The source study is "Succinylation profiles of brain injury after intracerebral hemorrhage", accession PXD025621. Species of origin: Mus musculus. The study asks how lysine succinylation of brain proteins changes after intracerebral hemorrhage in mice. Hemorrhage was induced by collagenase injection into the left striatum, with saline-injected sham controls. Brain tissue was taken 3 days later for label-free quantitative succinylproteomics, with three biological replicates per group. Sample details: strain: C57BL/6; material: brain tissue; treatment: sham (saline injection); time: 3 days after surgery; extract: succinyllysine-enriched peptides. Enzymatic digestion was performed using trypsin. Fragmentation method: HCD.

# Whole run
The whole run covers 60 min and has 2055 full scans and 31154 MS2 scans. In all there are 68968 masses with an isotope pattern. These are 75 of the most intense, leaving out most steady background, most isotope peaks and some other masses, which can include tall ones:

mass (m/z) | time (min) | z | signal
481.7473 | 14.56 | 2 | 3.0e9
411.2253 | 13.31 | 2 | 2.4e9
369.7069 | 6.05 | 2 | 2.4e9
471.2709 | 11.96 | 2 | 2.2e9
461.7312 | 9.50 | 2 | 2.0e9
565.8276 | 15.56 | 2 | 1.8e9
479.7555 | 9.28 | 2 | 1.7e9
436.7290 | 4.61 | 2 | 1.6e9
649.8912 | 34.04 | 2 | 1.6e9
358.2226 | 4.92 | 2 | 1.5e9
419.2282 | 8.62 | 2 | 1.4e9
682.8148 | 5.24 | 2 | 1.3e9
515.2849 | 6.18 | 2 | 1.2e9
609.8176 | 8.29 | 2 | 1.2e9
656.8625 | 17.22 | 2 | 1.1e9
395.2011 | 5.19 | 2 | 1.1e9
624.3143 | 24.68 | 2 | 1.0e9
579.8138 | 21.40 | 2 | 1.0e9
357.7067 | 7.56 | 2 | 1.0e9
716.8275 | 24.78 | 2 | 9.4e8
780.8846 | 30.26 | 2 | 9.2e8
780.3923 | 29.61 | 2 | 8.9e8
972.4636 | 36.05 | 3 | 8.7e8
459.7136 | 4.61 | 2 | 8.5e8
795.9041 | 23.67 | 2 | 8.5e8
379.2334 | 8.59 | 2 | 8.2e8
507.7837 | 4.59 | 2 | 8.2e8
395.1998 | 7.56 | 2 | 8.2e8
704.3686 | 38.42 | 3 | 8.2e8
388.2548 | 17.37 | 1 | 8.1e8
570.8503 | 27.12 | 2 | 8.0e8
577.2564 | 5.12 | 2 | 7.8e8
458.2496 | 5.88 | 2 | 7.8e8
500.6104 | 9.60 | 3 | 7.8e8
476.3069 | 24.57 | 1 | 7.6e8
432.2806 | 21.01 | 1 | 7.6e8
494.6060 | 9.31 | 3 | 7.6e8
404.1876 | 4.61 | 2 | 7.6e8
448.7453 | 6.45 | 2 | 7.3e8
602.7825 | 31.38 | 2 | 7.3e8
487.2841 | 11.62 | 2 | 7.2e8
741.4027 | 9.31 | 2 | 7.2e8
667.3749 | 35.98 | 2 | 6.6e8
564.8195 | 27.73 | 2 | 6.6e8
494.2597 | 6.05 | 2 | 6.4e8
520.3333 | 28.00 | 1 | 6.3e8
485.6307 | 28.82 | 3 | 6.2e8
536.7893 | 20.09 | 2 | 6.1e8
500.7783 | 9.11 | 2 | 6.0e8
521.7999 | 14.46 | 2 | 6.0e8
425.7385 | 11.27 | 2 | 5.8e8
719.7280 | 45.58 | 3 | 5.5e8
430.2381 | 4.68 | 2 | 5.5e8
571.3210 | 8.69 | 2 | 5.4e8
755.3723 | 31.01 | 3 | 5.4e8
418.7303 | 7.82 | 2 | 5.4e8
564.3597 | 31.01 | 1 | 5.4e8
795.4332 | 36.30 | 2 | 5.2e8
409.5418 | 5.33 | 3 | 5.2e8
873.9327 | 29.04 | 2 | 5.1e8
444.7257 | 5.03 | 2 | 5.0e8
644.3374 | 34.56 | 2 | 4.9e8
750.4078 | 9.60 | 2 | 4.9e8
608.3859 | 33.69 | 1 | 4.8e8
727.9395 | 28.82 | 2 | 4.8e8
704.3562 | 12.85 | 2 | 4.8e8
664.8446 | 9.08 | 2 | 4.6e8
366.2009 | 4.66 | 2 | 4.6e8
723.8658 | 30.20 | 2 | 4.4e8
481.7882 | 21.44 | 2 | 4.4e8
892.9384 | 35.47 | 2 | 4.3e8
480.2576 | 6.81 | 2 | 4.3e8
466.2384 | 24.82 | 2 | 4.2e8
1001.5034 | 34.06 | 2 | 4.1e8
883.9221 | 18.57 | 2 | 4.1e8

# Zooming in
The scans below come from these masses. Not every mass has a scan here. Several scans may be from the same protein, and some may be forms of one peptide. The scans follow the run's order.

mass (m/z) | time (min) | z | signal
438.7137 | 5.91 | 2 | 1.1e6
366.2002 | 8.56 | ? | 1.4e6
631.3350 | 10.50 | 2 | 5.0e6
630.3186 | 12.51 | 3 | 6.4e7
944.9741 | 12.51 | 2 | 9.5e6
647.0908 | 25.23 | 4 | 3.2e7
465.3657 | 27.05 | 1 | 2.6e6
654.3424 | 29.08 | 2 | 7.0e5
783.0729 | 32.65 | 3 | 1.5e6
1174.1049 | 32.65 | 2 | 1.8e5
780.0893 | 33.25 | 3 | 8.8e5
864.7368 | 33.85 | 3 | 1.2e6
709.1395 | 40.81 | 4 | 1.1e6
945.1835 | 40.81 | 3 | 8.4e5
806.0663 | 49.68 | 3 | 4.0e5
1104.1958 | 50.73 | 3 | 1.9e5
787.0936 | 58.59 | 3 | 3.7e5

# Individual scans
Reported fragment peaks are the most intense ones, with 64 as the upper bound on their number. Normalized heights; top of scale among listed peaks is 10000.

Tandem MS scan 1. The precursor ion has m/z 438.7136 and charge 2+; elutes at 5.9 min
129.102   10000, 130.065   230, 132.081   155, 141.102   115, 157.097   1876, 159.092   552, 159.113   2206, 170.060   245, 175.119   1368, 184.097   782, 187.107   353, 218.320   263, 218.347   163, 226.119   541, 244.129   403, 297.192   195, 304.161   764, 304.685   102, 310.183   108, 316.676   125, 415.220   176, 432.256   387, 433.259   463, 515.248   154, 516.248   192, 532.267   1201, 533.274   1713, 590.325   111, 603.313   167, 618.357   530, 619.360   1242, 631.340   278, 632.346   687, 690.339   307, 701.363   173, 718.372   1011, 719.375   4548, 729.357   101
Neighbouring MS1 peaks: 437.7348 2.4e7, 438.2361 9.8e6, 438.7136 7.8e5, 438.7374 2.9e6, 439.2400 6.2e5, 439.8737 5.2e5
Suggested sequence: no peptide assigned

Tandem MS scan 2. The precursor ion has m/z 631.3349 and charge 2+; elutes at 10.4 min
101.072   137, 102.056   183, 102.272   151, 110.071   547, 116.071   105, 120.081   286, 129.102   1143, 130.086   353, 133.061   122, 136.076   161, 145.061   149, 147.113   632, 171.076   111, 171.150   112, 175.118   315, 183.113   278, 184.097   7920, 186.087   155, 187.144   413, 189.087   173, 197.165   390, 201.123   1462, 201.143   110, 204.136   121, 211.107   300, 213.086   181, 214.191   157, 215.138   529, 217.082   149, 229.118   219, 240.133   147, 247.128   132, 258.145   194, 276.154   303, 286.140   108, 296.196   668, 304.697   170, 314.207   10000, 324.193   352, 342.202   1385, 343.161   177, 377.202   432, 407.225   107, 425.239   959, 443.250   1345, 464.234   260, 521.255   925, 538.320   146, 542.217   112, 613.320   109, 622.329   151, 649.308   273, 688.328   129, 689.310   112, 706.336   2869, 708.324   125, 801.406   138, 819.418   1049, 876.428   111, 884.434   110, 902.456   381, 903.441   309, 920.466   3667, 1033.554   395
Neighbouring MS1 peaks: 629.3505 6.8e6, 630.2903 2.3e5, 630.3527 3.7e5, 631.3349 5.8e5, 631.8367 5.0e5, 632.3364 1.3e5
Suggested sequence: K(succ)ITIGQGSTEK [very strong, 99%]
Source protein: Monofunctional C1-tetrahydrofolate synthase, mitochondrial (Mthfd1l, Q3V3R1)
Ion assignments:
m/z 147.113: y_1
m/z 276.154: y_2
m/z 377.202: y_3
m/z 464.234: y_4
m/z 521.255: y_5
m/z 649.308: y_6
m/z 706.336: y_7
m/z 819.418: y_8
m/z 920.466: y_9
m/z 1033.554: y_10
m/z 342.202: b_2
m/z 443.250: b_3
m/z 129.102: y_1-H2O
m/z 130.086: y_1-NH3
m/z 258.145: y_2-H2O
m/z 688.328: y_7-H2O
m/z 689.310: y_7-NH3
m/z 801.406: y_8-H2O
m/z 902.456: y_9-H2O
m/z 903.441: y_9-NH3
m/z 324.193: b_2-H2O
m/z 425.239: b_3-H2O
m/z 538.320: b_4-H2O
m/z 201.123: a_1
m/z 314.207: a_2
m/z 622.329: parent-H2O++
m/z 145.061: int. GS
m/z 171.076: int. ST-H2O
m/z 186.087: int. GQ
m/z 187.144: int. IT-CO
m/z 189.087: int. ST
m/z 215.138: int. IT
m/z 101.072: Q immonium
m/z 102.056: E immonium

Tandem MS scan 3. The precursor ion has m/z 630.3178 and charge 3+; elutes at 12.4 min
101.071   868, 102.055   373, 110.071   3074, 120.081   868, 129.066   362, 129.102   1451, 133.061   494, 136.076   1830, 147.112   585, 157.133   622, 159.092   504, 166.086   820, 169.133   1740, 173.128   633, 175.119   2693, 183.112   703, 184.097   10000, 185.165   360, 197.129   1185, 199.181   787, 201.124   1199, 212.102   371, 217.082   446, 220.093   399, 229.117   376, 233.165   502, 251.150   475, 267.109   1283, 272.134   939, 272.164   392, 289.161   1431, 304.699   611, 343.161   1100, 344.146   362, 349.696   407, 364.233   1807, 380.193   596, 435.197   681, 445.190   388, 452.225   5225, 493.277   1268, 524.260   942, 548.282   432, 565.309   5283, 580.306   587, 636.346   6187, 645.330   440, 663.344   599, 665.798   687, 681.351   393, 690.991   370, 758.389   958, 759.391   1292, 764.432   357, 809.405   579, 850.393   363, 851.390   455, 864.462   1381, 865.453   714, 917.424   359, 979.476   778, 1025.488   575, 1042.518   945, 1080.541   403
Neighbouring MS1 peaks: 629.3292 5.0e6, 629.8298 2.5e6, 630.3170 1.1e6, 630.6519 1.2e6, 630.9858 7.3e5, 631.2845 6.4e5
Suggested sequence: ILHESTQTDK(succ)ALYNR [very strong, 99%]
Source protein: Monofunctional C1-tetrahydrofolate synthase, mitochondrial (Mthfd1l, Q3V3R1)
Ion assignments:
m/z 175.119: y_1
m/z 289.161: y_2
m/z 452.225: y_3
m/z 565.309: y_4
m/z 636.346: y_5
m/z 864.462: y_6
m/z 979.476: y_7
m/z 1080.541: y_8
m/z 364.233: b_3
m/z 493.277: b_4
m/z 580.306: b_5
m/z 681.351: b_6
m/z 809.405: b_7
m/z 1025.488: b_9
m/z 272.134: y_2-NH3
m/z 435.197: y_3-NH3
m/z 548.282: y_4-NH3
m/z 663.344: b_6-H2O
m/z 199.181: a_2
m/z 217.082: int. ES
m/z 251.150: int. LH
m/z 267.109: int. HE
m/z 344.146: int. DK(succ)
m/z 380.193: int. LHE
m/z 445.190: int. TDK(succ)
m/z 101.071: Q immonium
m/z 102.055: E immonium
m/z 110.071: H immonium
m/z 136.076: Y immonium

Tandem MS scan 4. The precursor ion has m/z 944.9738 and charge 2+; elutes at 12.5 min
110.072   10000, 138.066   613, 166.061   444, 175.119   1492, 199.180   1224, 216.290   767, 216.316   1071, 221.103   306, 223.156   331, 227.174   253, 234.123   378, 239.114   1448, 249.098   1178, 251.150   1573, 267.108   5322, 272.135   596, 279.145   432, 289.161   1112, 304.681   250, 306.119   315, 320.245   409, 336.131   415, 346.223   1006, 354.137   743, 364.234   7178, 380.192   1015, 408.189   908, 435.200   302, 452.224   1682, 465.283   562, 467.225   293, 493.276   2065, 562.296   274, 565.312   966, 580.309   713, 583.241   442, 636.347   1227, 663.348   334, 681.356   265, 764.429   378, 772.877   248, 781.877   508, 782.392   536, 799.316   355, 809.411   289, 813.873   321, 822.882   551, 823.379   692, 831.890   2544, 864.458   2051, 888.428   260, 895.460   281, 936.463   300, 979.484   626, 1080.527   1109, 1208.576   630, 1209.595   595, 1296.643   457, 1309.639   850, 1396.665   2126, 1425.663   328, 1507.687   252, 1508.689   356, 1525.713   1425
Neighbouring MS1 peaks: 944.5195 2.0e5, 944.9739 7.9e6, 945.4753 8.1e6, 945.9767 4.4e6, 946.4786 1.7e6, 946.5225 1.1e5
The same neutral mass as scan 3, at another charge and at about the same time. Recurring here: that scan's y_1, y_2, y_3, y_4, y_5, y_6, y_7 and y_8.
Suggested sequence: ILHESTQTDK(succ)ALYNR [very strong, 99%]
Source protein: Monofunctional C1-tetrahydrofolate synthase, mitochondrial (Mthfd1l, Q3V3R1)
Ion assignments:
m/z 175.119: y_1
m/z 289.161: y_2
m/z 452.224: y_3
m/z 565.312: y_4
m/z 636.347: y_5
m/z 864.458: y_6
m/z 979.484: y_7
m/z 1080.527: y_8
m/z 1309.639: y_10
m/z 1396.665: y_11
m/z 1525.713: y_12
m/z 831.890: y_13++
m/z 888.428: y_14++
m/z 227.174: b_2
m/z 364.234: b_3
m/z 493.276: b_4
m/z 580.309: b_5
m/z 681.356: b_6
m/z 809.411: b_7
m/z 272.135: y_2-NH3
m/z 435.200: y_3-NH3
m/z 1507.687: y_12-H2O
m/z 1508.689: y_12-NH3
m/z 822.882: y_13-H2O++
m/z 823.379: y_13-NH3++
m/z 346.223: b_3-H2O
m/z 562.296: b_5-H2O
m/z 663.348: b_6-H2O
m/z 199.180: a_2
m/z 465.283: a_4
m/z 936.463: parent-NH3++
m/z 223.156: int. LH-CO
m/z 239.114: int. HE-CO
m/z 249.098: int. HE-H2O
m/z 251.150: int. LH
m/z 267.108: int. HE
m/z 336.131: int. HES-H2O
m/z 354.137: int. HES
m/z 380.192: int. LHE
m/z 467.225: int. LHES
m/z 110.072: H immonium

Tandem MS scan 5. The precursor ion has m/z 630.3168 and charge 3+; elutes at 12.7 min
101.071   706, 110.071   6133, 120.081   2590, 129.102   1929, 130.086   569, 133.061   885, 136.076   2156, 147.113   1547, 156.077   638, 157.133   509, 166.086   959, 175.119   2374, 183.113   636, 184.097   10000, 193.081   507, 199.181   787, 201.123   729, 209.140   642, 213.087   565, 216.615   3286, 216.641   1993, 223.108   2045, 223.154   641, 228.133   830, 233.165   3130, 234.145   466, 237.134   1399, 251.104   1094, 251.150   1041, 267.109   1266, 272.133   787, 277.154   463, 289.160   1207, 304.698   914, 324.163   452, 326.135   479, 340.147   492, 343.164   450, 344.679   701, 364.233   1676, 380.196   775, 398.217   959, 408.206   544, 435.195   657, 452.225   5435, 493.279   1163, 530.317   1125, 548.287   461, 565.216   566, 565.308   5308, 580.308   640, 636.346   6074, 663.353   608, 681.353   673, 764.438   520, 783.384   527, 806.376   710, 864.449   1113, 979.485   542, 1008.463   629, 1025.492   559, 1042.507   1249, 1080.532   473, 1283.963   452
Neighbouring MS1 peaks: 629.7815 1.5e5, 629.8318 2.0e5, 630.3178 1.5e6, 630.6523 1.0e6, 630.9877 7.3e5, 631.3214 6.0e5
Same precursor as scan 3 and at about the same time. Shared peaks include that scan's y_1, y_2, y_3, y_4, y_5, y_6, y_7 and y_8.
Suggested sequence: ILHESTQTDK(succ)ALYNR [very strong, 99%]
Source protein: Monofunctional C1-tetrahydrofolate synthase, mitochondrial (Mthfd1l, Q3V3R1)
Ion assignments:
m/z 175.119: y_1
m/z 289.160: y_2
m/z 452.225: y_3
m/z 565.308: y_4
m/z 636.346: y_5
m/z 864.449: y_6
m/z 979.485: y_7
m/z 1080.532: y_8
m/z 364.233: b_3
m/z 493.279: b_4
m/z 580.308: b_5
m/z 681.353: b_6
m/z 1025.492: b_9
m/z 272.133: y_2-NH3
m/z 435.195: y_3-NH3
m/z 548.287: y_4-NH3
m/z 663.353: b_6-H2O
m/z 1008.463: b_9-NH3
m/z 199.181: a_2
m/z 223.154: int. LH-CO
m/z 251.150: int. LH
m/z 267.109: int. HE
m/z 277.154: int. LY
m/z 101.071: Q immonium
m/z 110.071: H immonium
m/z 136.076: Y immonium

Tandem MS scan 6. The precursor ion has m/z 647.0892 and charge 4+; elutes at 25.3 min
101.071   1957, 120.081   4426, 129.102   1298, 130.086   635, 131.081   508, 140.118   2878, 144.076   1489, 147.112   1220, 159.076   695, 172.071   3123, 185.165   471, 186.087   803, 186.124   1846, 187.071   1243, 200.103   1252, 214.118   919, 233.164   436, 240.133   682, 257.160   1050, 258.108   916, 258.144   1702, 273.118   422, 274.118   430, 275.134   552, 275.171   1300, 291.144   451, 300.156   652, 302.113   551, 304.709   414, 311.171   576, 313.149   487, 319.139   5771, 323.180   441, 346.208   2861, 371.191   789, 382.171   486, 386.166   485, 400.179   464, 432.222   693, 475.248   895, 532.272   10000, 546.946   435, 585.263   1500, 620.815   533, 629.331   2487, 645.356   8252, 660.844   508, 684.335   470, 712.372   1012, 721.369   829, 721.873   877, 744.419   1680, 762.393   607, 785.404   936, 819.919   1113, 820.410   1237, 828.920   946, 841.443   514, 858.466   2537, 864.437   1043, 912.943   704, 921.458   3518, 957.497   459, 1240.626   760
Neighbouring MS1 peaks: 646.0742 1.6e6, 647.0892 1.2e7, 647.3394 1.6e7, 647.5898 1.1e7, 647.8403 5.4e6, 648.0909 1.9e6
Suggested sequence: unassigned

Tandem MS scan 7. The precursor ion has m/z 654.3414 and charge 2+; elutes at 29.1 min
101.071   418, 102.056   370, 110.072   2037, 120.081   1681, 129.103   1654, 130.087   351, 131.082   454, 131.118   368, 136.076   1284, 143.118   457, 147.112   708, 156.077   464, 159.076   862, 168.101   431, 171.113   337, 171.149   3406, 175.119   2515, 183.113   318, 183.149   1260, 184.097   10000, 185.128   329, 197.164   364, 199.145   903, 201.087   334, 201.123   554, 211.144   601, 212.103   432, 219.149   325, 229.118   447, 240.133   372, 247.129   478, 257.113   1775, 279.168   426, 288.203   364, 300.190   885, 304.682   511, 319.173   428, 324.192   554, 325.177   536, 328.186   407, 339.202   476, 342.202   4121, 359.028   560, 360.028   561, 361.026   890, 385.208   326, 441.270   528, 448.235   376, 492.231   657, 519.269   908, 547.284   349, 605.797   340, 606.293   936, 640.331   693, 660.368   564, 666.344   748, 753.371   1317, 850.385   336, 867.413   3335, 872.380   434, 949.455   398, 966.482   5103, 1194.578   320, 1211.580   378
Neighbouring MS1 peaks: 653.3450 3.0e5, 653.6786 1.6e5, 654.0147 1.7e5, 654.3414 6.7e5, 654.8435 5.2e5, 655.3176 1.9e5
Suggested sequence: LK(succ)VNSFAC(cam)LR [strong, 90%]
Source protein: Monofunctional C1-tetrahydrofolate synthase, mitochondrial (Mthfd1l, Q3V3R1)
Ion assignments:
m/z 175.119: y_1
m/z 288.203: y_2
m/z 448.235: y_3
m/z 519.269: y_4
m/z 666.344: y_5
m/z 753.371: y_6
m/z 867.413: y_7
m/z 966.482: y_8
m/z 342.202: b_2
m/z 441.270: b_3
m/z 850.385: y_7-NH3
m/z 949.455: y_8-NH3
m/z 324.192: b_2-H2O
m/z 325.177: b_2-NH3
m/z 120.081: F immonium

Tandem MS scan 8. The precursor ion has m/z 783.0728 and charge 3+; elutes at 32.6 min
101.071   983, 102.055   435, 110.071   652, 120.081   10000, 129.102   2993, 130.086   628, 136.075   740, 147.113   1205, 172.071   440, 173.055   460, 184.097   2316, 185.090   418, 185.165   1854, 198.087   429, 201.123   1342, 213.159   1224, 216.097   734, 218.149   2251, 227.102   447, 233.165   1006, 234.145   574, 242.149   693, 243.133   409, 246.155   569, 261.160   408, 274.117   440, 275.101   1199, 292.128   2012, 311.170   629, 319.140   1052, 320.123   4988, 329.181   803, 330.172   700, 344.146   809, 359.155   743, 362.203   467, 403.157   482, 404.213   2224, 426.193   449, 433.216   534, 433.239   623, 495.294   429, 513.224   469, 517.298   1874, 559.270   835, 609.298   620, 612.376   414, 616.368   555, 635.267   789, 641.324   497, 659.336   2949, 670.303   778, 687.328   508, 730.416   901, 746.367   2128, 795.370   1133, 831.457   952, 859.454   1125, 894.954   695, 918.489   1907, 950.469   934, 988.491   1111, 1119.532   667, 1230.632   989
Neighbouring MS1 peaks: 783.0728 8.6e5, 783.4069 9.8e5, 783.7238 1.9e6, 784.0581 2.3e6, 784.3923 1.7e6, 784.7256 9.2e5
Suggested sequence: VIAQTVYGAK(succ)DIELSPEAQSK [very strong, 99%]
Source protein: Monofunctional C1-tetrahydrofolate synthase, mitochondrial (Mthfd1l, Q3V3R1)
Ion assignments:
m/z 147.113: y_1
m/z 234.145: y_2
m/z 362.203: y_3
m/z 433.239: y_4
m/z 659.336: y_6
m/z 330.172: y_6++
m/z 746.367: y_7
m/z 859.454: y_8
m/z 988.491: y_9
m/z 213.159: b_2
m/z 612.376: b_6
m/z 129.102: y_1-H2O
m/z 130.086: y_1-NH3
m/z 641.324: y_6-H2O
m/z 495.294: b_5-H2O
m/z 185.165: a_2
m/z 292.128: int. YGA
m/z 311.170: int. QTV-H2O
m/z 329.181: int. QTV
m/z 101.071: Q immonium
m/z 102.055: E immonium
m/z 136.075: Y immonium

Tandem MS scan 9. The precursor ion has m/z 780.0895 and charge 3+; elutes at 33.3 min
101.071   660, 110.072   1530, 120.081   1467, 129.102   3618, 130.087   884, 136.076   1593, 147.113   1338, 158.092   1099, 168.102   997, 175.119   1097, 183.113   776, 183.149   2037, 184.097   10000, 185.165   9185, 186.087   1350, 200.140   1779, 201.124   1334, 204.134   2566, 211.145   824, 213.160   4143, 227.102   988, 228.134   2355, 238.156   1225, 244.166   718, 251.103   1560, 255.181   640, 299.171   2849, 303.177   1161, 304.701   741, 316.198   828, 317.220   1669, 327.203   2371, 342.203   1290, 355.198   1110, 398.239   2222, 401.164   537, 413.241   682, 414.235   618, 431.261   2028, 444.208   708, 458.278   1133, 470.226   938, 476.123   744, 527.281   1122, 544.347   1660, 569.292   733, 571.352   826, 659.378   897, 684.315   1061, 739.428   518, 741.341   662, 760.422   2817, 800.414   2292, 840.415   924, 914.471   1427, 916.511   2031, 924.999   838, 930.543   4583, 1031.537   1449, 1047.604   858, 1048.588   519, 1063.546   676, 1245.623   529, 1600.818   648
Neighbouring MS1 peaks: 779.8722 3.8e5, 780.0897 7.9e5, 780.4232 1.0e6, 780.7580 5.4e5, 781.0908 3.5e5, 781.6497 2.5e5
Suggested sequence: VLNALK(succ)PEKDVDGVTDINLGK [very strong, 98%]
Source protein: Monofunctional C1-tetrahydrofolate synthase, mitochondrial (Mthfd1l, Q3V3R1)
Ion assignments:
m/z 147.113: y_1
m/z 204.134: y_2
m/z 317.220: y_3
m/z 431.261: y_4
m/z 544.347: y_5
m/z 659.378: y_6
m/z 760.422: y_7
m/z 916.511: y_9
m/z 1031.537: y_10
m/z 1245.623: y_12
m/z 800.414: y_15++
m/z 914.471: y_16++
m/z 1063.546: y_19++
m/z 213.160: b_2
m/z 327.203: b_3
m/z 398.239: b_4
m/z 739.428: b_6
m/z 129.102: y_1-H2O
m/z 130.087: y_1-NH3
m/z 414.235: y_4-NH3
m/z 185.165: a_2
m/z 299.171: int. LNA
m/z 355.198: int. PEK
m/z 413.241: int. ALK(succ)
m/z 444.208: int. TDIN
m/z 470.226: int. PEKD
m/z 527.281: int. NALK(succ)
m/z 569.292: int. PEKDV

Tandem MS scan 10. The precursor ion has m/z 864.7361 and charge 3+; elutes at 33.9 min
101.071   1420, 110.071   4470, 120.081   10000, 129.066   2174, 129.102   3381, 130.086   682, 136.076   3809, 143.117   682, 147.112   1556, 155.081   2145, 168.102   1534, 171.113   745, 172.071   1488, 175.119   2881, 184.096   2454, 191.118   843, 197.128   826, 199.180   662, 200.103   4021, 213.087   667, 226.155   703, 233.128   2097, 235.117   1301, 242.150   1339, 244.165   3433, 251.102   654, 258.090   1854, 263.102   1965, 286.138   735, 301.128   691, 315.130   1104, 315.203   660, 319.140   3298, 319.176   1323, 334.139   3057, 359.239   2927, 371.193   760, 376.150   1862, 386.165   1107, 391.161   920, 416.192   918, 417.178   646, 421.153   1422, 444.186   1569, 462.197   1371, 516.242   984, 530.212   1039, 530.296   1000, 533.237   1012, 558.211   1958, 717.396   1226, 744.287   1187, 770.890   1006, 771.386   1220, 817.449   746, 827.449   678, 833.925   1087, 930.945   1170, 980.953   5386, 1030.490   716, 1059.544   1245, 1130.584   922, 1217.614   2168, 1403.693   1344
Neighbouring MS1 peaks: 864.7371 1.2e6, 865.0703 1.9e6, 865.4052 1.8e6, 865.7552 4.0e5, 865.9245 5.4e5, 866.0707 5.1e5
Suggested sequence: AGAFDAVPC(cam)YHWSAGGK(succ)GSVDLAR [very strong, 99%]
Source protein: Monofunctional C1-tetrahydrofolate synthase, mitochondrial (Mthfd1l, Q3V3R1)
Ion assignments:
m/z 175.119: y_1
m/z 359.239: y_3
m/z 717.396: y_7
m/z 1059.544: y_10
m/z 1130.584: y_11
m/z 1217.614: y_12
m/z 1403.693: y_13
m/z 770.890: y_14++
m/z 980.953: y_17++
m/z 1030.490: y_18++
m/z 129.066: b_2
m/z 200.103: b_3
m/z 462.197: b_5
m/z 533.237: b_6
m/z 444.186: b_5-H2O
m/z 101.071: a_2
m/z 143.117: int. AV-CO
m/z 171.113: int. AV
m/z 197.128: int. VP
m/z 258.090: int. PC(cam)
m/z 263.102: int. FD
m/z 286.138: int. GK(succ)
m/z 301.128: int. YH
m/z 334.139: int. AFD
m/z 391.161: int. GAFD
m/z 421.153: int. PC(cam)Y
m/z 558.211: int. PC(cam)YH
m/z 110.071: H immonium
m/z 120.081: F immonium
m/z 136.076: Y immonium
m/z 771.386: y_14++ 13C

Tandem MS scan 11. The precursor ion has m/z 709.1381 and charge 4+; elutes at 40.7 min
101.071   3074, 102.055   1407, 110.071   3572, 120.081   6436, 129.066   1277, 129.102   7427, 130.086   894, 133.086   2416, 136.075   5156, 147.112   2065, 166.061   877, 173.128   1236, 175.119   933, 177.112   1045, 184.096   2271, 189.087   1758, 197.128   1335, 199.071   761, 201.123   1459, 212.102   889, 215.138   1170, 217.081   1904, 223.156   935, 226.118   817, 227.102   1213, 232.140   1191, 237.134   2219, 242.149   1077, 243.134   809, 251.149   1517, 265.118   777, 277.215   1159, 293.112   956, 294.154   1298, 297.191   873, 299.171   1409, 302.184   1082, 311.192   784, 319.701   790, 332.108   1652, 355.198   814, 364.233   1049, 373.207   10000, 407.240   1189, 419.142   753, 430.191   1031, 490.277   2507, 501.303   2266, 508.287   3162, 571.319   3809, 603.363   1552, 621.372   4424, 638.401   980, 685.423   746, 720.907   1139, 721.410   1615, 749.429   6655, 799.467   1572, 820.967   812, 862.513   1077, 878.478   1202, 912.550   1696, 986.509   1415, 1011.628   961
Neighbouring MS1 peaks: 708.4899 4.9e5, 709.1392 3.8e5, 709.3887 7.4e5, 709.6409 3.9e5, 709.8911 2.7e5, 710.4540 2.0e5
Suggested sequence: VHGLTLQISEDSLSNK(succ)VLNALKPEK [very strong, 99%]
Source protein: Monofunctional C1-tetrahydrofolate synthase, mitochondrial (Mthfd1l, Q3V3R1)
Ion assignments:
m/z 147.112: y_1
m/z 373.207: y_3
m/z 501.303: y_4
m/z 685.423: y_6
m/z 799.467: y_7
m/z 912.550: y_8
m/z 1011.628: y_9
m/z 720.907: y_12++
m/z 820.967: y_14++
m/z 878.478: y_15++
m/z 986.509: y_17++
m/z 237.134: b_2
m/z 294.154: b_3
m/z 407.240: b_4
m/z 508.287: b_5
m/z 621.372: b_6
m/z 311.192: b_6++
m/z 749.429: b_7
m/z 862.513: b_8
m/z 129.102: y_1-H2O
m/z 130.086: y_1-NH3
m/z 355.198: y_3-H2O
m/z 242.149: y_4-H2O++
m/z 490.277: b_5-H2O
m/z 603.363: b_6-H2O
m/z 302.184: b_6-H2O++
m/z 173.128: int. IS-CO
m/z 189.087: int. SE-CO
m/z 197.128: int. LT-H2O
m/z 199.071: int. SE-H2O
m/z 201.123: int. IS
m/z 215.138: int. LT
m/z 217.081: int. SE
m/z 227.102: int. PE
m/z 299.171: int. LNA
m/z 332.108: int. SED
m/z 419.142: int. SEDS
m/z 430.191: int. SNK(succ)
m/z 101.071: Q immonium
m/z 102.055: E immonium
m/z 110.071: H immonium
m/z 721.410: y_12++ 13C

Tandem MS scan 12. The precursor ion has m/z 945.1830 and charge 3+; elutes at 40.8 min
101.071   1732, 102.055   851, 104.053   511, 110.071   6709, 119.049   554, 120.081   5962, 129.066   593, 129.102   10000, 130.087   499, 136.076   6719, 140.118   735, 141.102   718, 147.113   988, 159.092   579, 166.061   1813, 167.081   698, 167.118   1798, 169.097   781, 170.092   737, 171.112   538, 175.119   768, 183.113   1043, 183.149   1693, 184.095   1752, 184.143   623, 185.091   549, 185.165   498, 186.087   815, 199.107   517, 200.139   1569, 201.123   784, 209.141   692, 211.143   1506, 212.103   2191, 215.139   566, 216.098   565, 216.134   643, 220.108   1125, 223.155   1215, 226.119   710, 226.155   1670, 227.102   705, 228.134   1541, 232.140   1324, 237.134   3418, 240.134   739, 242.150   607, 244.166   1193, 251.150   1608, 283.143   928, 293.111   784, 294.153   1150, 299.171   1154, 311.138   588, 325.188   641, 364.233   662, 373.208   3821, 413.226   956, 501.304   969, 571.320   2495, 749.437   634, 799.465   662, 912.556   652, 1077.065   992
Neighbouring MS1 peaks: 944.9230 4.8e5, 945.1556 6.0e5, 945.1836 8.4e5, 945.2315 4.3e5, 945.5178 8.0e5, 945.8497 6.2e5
The same neutral mass as scan 11, at another charge and at about the same time. The peaks in common include that scan's b_2, b_3, b_7, y_1, y_3, y_4, y_7 and y_8.
Suggested sequence: VHGLTLQISEDSLSNK(succ)VLNALKPEK [strong, 90%]
Source protein: Monofunctional C1-tetrahydrofolate synthase, mitochondrial (Mthfd1l, Q3V3R1)
Ion assignments:
m/z 147.113: y_1
m/z 373.208: y_3
m/z 501.304: y_4
m/z 799.465: y_7
m/z 912.556: y_8
m/z 237.134: b_2
m/z 294.153: b_3
m/z 749.437: b_7
m/z 129.102: y_1-H2O
m/z 130.087: y_1-NH3
m/z 242.150: y_4-H2O++
m/z 209.141: a_2
m/z 299.171: int. LNA
m/z 101.071: Q immonium
m/z 102.055: E immonium
m/z 110.071: H immonium

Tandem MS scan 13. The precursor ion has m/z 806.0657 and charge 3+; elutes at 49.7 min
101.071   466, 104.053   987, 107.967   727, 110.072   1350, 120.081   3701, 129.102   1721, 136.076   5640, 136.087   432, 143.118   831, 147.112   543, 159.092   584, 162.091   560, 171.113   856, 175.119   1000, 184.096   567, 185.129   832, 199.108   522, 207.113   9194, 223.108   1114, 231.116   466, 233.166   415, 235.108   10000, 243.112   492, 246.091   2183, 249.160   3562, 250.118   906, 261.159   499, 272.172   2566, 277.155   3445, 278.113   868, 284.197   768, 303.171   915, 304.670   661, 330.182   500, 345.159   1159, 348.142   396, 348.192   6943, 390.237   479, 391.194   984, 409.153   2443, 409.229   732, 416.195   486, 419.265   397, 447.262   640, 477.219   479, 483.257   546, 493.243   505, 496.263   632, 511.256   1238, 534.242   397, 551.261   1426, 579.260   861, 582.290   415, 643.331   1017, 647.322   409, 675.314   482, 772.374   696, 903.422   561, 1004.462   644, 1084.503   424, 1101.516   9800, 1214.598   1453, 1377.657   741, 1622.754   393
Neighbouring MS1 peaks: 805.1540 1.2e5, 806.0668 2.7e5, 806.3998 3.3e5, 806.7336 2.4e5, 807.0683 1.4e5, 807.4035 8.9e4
Suggested sequence: SFIYIAVMNYLPTMEFSHPR [very strong, 99%]
Source protein: 5'-3' exonuclease PLD3 (Pld3, O35405)
Ion assignments:
m/z 175.119: y_1
m/z 272.172: y_2
m/z 409.229: y_3
m/z 496.263: y_4
m/z 643.331: y_5
m/z 772.374: y_6
m/z 903.422: y_7
m/z 1004.462: y_8
m/z 1101.516: y_9
m/z 551.261: y_9++
m/z 1214.598: y_10
m/z 1377.657: y_11
m/z 1622.754: y_13
m/z 235.108: b_2
m/z 348.192: b_3
m/z 511.256: b_4
m/z 330.182: b_3-H2O
m/z 493.243: b_4-H2O
m/z 207.113: a_2
m/z 483.257: a_4
m/z 143.118: int. AV-CO
m/z 171.113: int. AV
m/z 185.129: int. IA
m/z 199.108: int. PT
m/z 231.116: int. VM
m/z 233.166: int. FI-CO
m/z 246.091: int. MN
m/z 249.160: int. IY-CO
m/z 250.118: int. NY-CO
m/z 261.159: int. FI
m/z 277.155: int. IY
m/z 278.113: int. NY
m/z 284.197: int. IAV
m/z 345.159: int. VMN
m/z 390.237: int. IYI
m/z 409.153: int. MNY
m/z 416.195: int. AVMN
m/z 447.262: int. YIAV
m/z 104.053: M immonium
m/z 110.072: H immonium
m/z 120.081: F immonium
m/z 136.076: Y immonium

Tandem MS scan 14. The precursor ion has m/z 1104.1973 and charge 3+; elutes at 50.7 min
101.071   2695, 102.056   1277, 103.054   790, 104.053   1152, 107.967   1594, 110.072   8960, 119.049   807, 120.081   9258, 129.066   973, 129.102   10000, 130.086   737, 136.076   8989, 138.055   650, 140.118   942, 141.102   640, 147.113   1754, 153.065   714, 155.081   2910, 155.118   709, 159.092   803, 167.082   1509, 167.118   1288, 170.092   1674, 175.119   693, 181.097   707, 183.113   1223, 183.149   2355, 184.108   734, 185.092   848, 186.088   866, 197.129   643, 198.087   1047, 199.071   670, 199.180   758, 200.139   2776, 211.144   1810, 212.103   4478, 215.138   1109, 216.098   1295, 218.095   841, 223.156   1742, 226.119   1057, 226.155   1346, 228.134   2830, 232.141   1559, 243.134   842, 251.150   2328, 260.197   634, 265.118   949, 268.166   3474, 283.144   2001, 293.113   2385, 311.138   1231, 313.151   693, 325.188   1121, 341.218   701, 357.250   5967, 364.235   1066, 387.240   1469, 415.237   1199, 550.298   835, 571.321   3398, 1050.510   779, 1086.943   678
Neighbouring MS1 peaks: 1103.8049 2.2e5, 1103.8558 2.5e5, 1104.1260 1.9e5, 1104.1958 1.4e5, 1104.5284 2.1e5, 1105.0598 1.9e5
Suggested sequence: no reliable match

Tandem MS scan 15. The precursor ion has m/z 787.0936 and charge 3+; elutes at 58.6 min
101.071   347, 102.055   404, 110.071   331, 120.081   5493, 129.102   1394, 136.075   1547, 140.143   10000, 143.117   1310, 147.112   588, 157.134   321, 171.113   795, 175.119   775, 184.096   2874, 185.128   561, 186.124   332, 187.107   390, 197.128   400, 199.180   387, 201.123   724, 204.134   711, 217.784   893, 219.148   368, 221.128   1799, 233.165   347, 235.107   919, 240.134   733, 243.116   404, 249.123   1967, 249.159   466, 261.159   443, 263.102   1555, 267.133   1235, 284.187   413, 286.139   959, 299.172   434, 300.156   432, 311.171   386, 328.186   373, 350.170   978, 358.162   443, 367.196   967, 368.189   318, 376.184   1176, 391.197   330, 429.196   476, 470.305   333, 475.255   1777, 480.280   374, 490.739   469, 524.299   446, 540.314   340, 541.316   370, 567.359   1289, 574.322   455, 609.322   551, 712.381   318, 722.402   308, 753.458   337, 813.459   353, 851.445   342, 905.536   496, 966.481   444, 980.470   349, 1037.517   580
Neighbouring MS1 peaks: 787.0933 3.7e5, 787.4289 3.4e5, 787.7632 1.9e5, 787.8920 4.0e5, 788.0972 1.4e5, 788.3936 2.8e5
Suggested sequence: AVDVLAK(succ)EIGLLADEIEIYGK [very strong, 99%]
Source protein: Monofunctional C1-tetrahydrofolate synthase, mitochondrial (Mthfd1l, Q3V3R1)
Ion assignments:
m/z 147.112: y_1
m/z 204.134: y_2
m/z 367.196: y_3
m/z 480.280: y_4
m/z 609.322: y_5
m/z 722.402: y_6
m/z 851.445: y_7
m/z 966.481: y_8
m/z 1037.517: y_9
m/z 171.113: b_2
m/z 286.139: b_3
m/z 129.102: y_1-H2O
m/z 186.124: y_2-H2O
m/z 187.107: y_2-NH3
m/z 350.170: y_3-NH3
m/z 143.117: a_2
m/z 102.055: E immonium
m/z 136.075: Y immonium

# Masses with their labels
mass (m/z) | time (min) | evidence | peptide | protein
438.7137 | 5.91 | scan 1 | unknown | -
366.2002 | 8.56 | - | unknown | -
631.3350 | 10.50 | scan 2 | K(succ)ITIGQGSTEK | Mthfd1l
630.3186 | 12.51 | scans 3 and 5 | ILHESTQTDK(succ)ALYNR | Mthfd1l
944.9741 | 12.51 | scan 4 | ILHESTQTDK(succ)ALYNR | Mthfd1l
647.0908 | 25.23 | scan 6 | unknown | -
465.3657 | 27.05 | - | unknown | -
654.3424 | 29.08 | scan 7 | LK(succ)VNSFAC(cam)LR | Mthfd1l
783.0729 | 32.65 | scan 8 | VIAQTVYGAK(succ)DIELSPEAQSK | Mthfd1l
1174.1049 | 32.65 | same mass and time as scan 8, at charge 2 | VIAQTVYGAK(succ)DIELSPEAQSK | Mthfd1l
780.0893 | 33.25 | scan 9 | VLNALK(succ)PEKDVDGVTDINLGK | Mthfd1l
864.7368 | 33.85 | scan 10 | AGAFDAVPC(cam)YHWSAGGK(succ)GSVDLAR | Mthfd1l
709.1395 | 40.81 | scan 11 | VHGLTLQISEDSLSNK(succ)VLNALKPEK | Mthfd1l
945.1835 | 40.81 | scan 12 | VHGLTLQISEDSLSNK(succ)VLNALKPEK | Mthfd1l
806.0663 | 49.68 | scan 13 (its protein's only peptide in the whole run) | SFIYIAVMNYLPTMEFSHPR | Pld3 (rests on one peptide)
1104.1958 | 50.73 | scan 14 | unknown | -
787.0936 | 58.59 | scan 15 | AVDVLAK(succ)EIGLLADEIEIYGK | Mthfd1l

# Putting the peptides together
- Scans 2, 3, 4, 5, 7, 8, 9, 10, 11, 12 and 15: 8 peptides of Monofunctional C1-tetrahydrofolate synthase, mitochondrial (Mthfd1l, Q3V3R1). These scans cover residues 152-188, 372-392, 443-452, 506-520, 585-595, 819-842 and 870-890 of its 977 residues.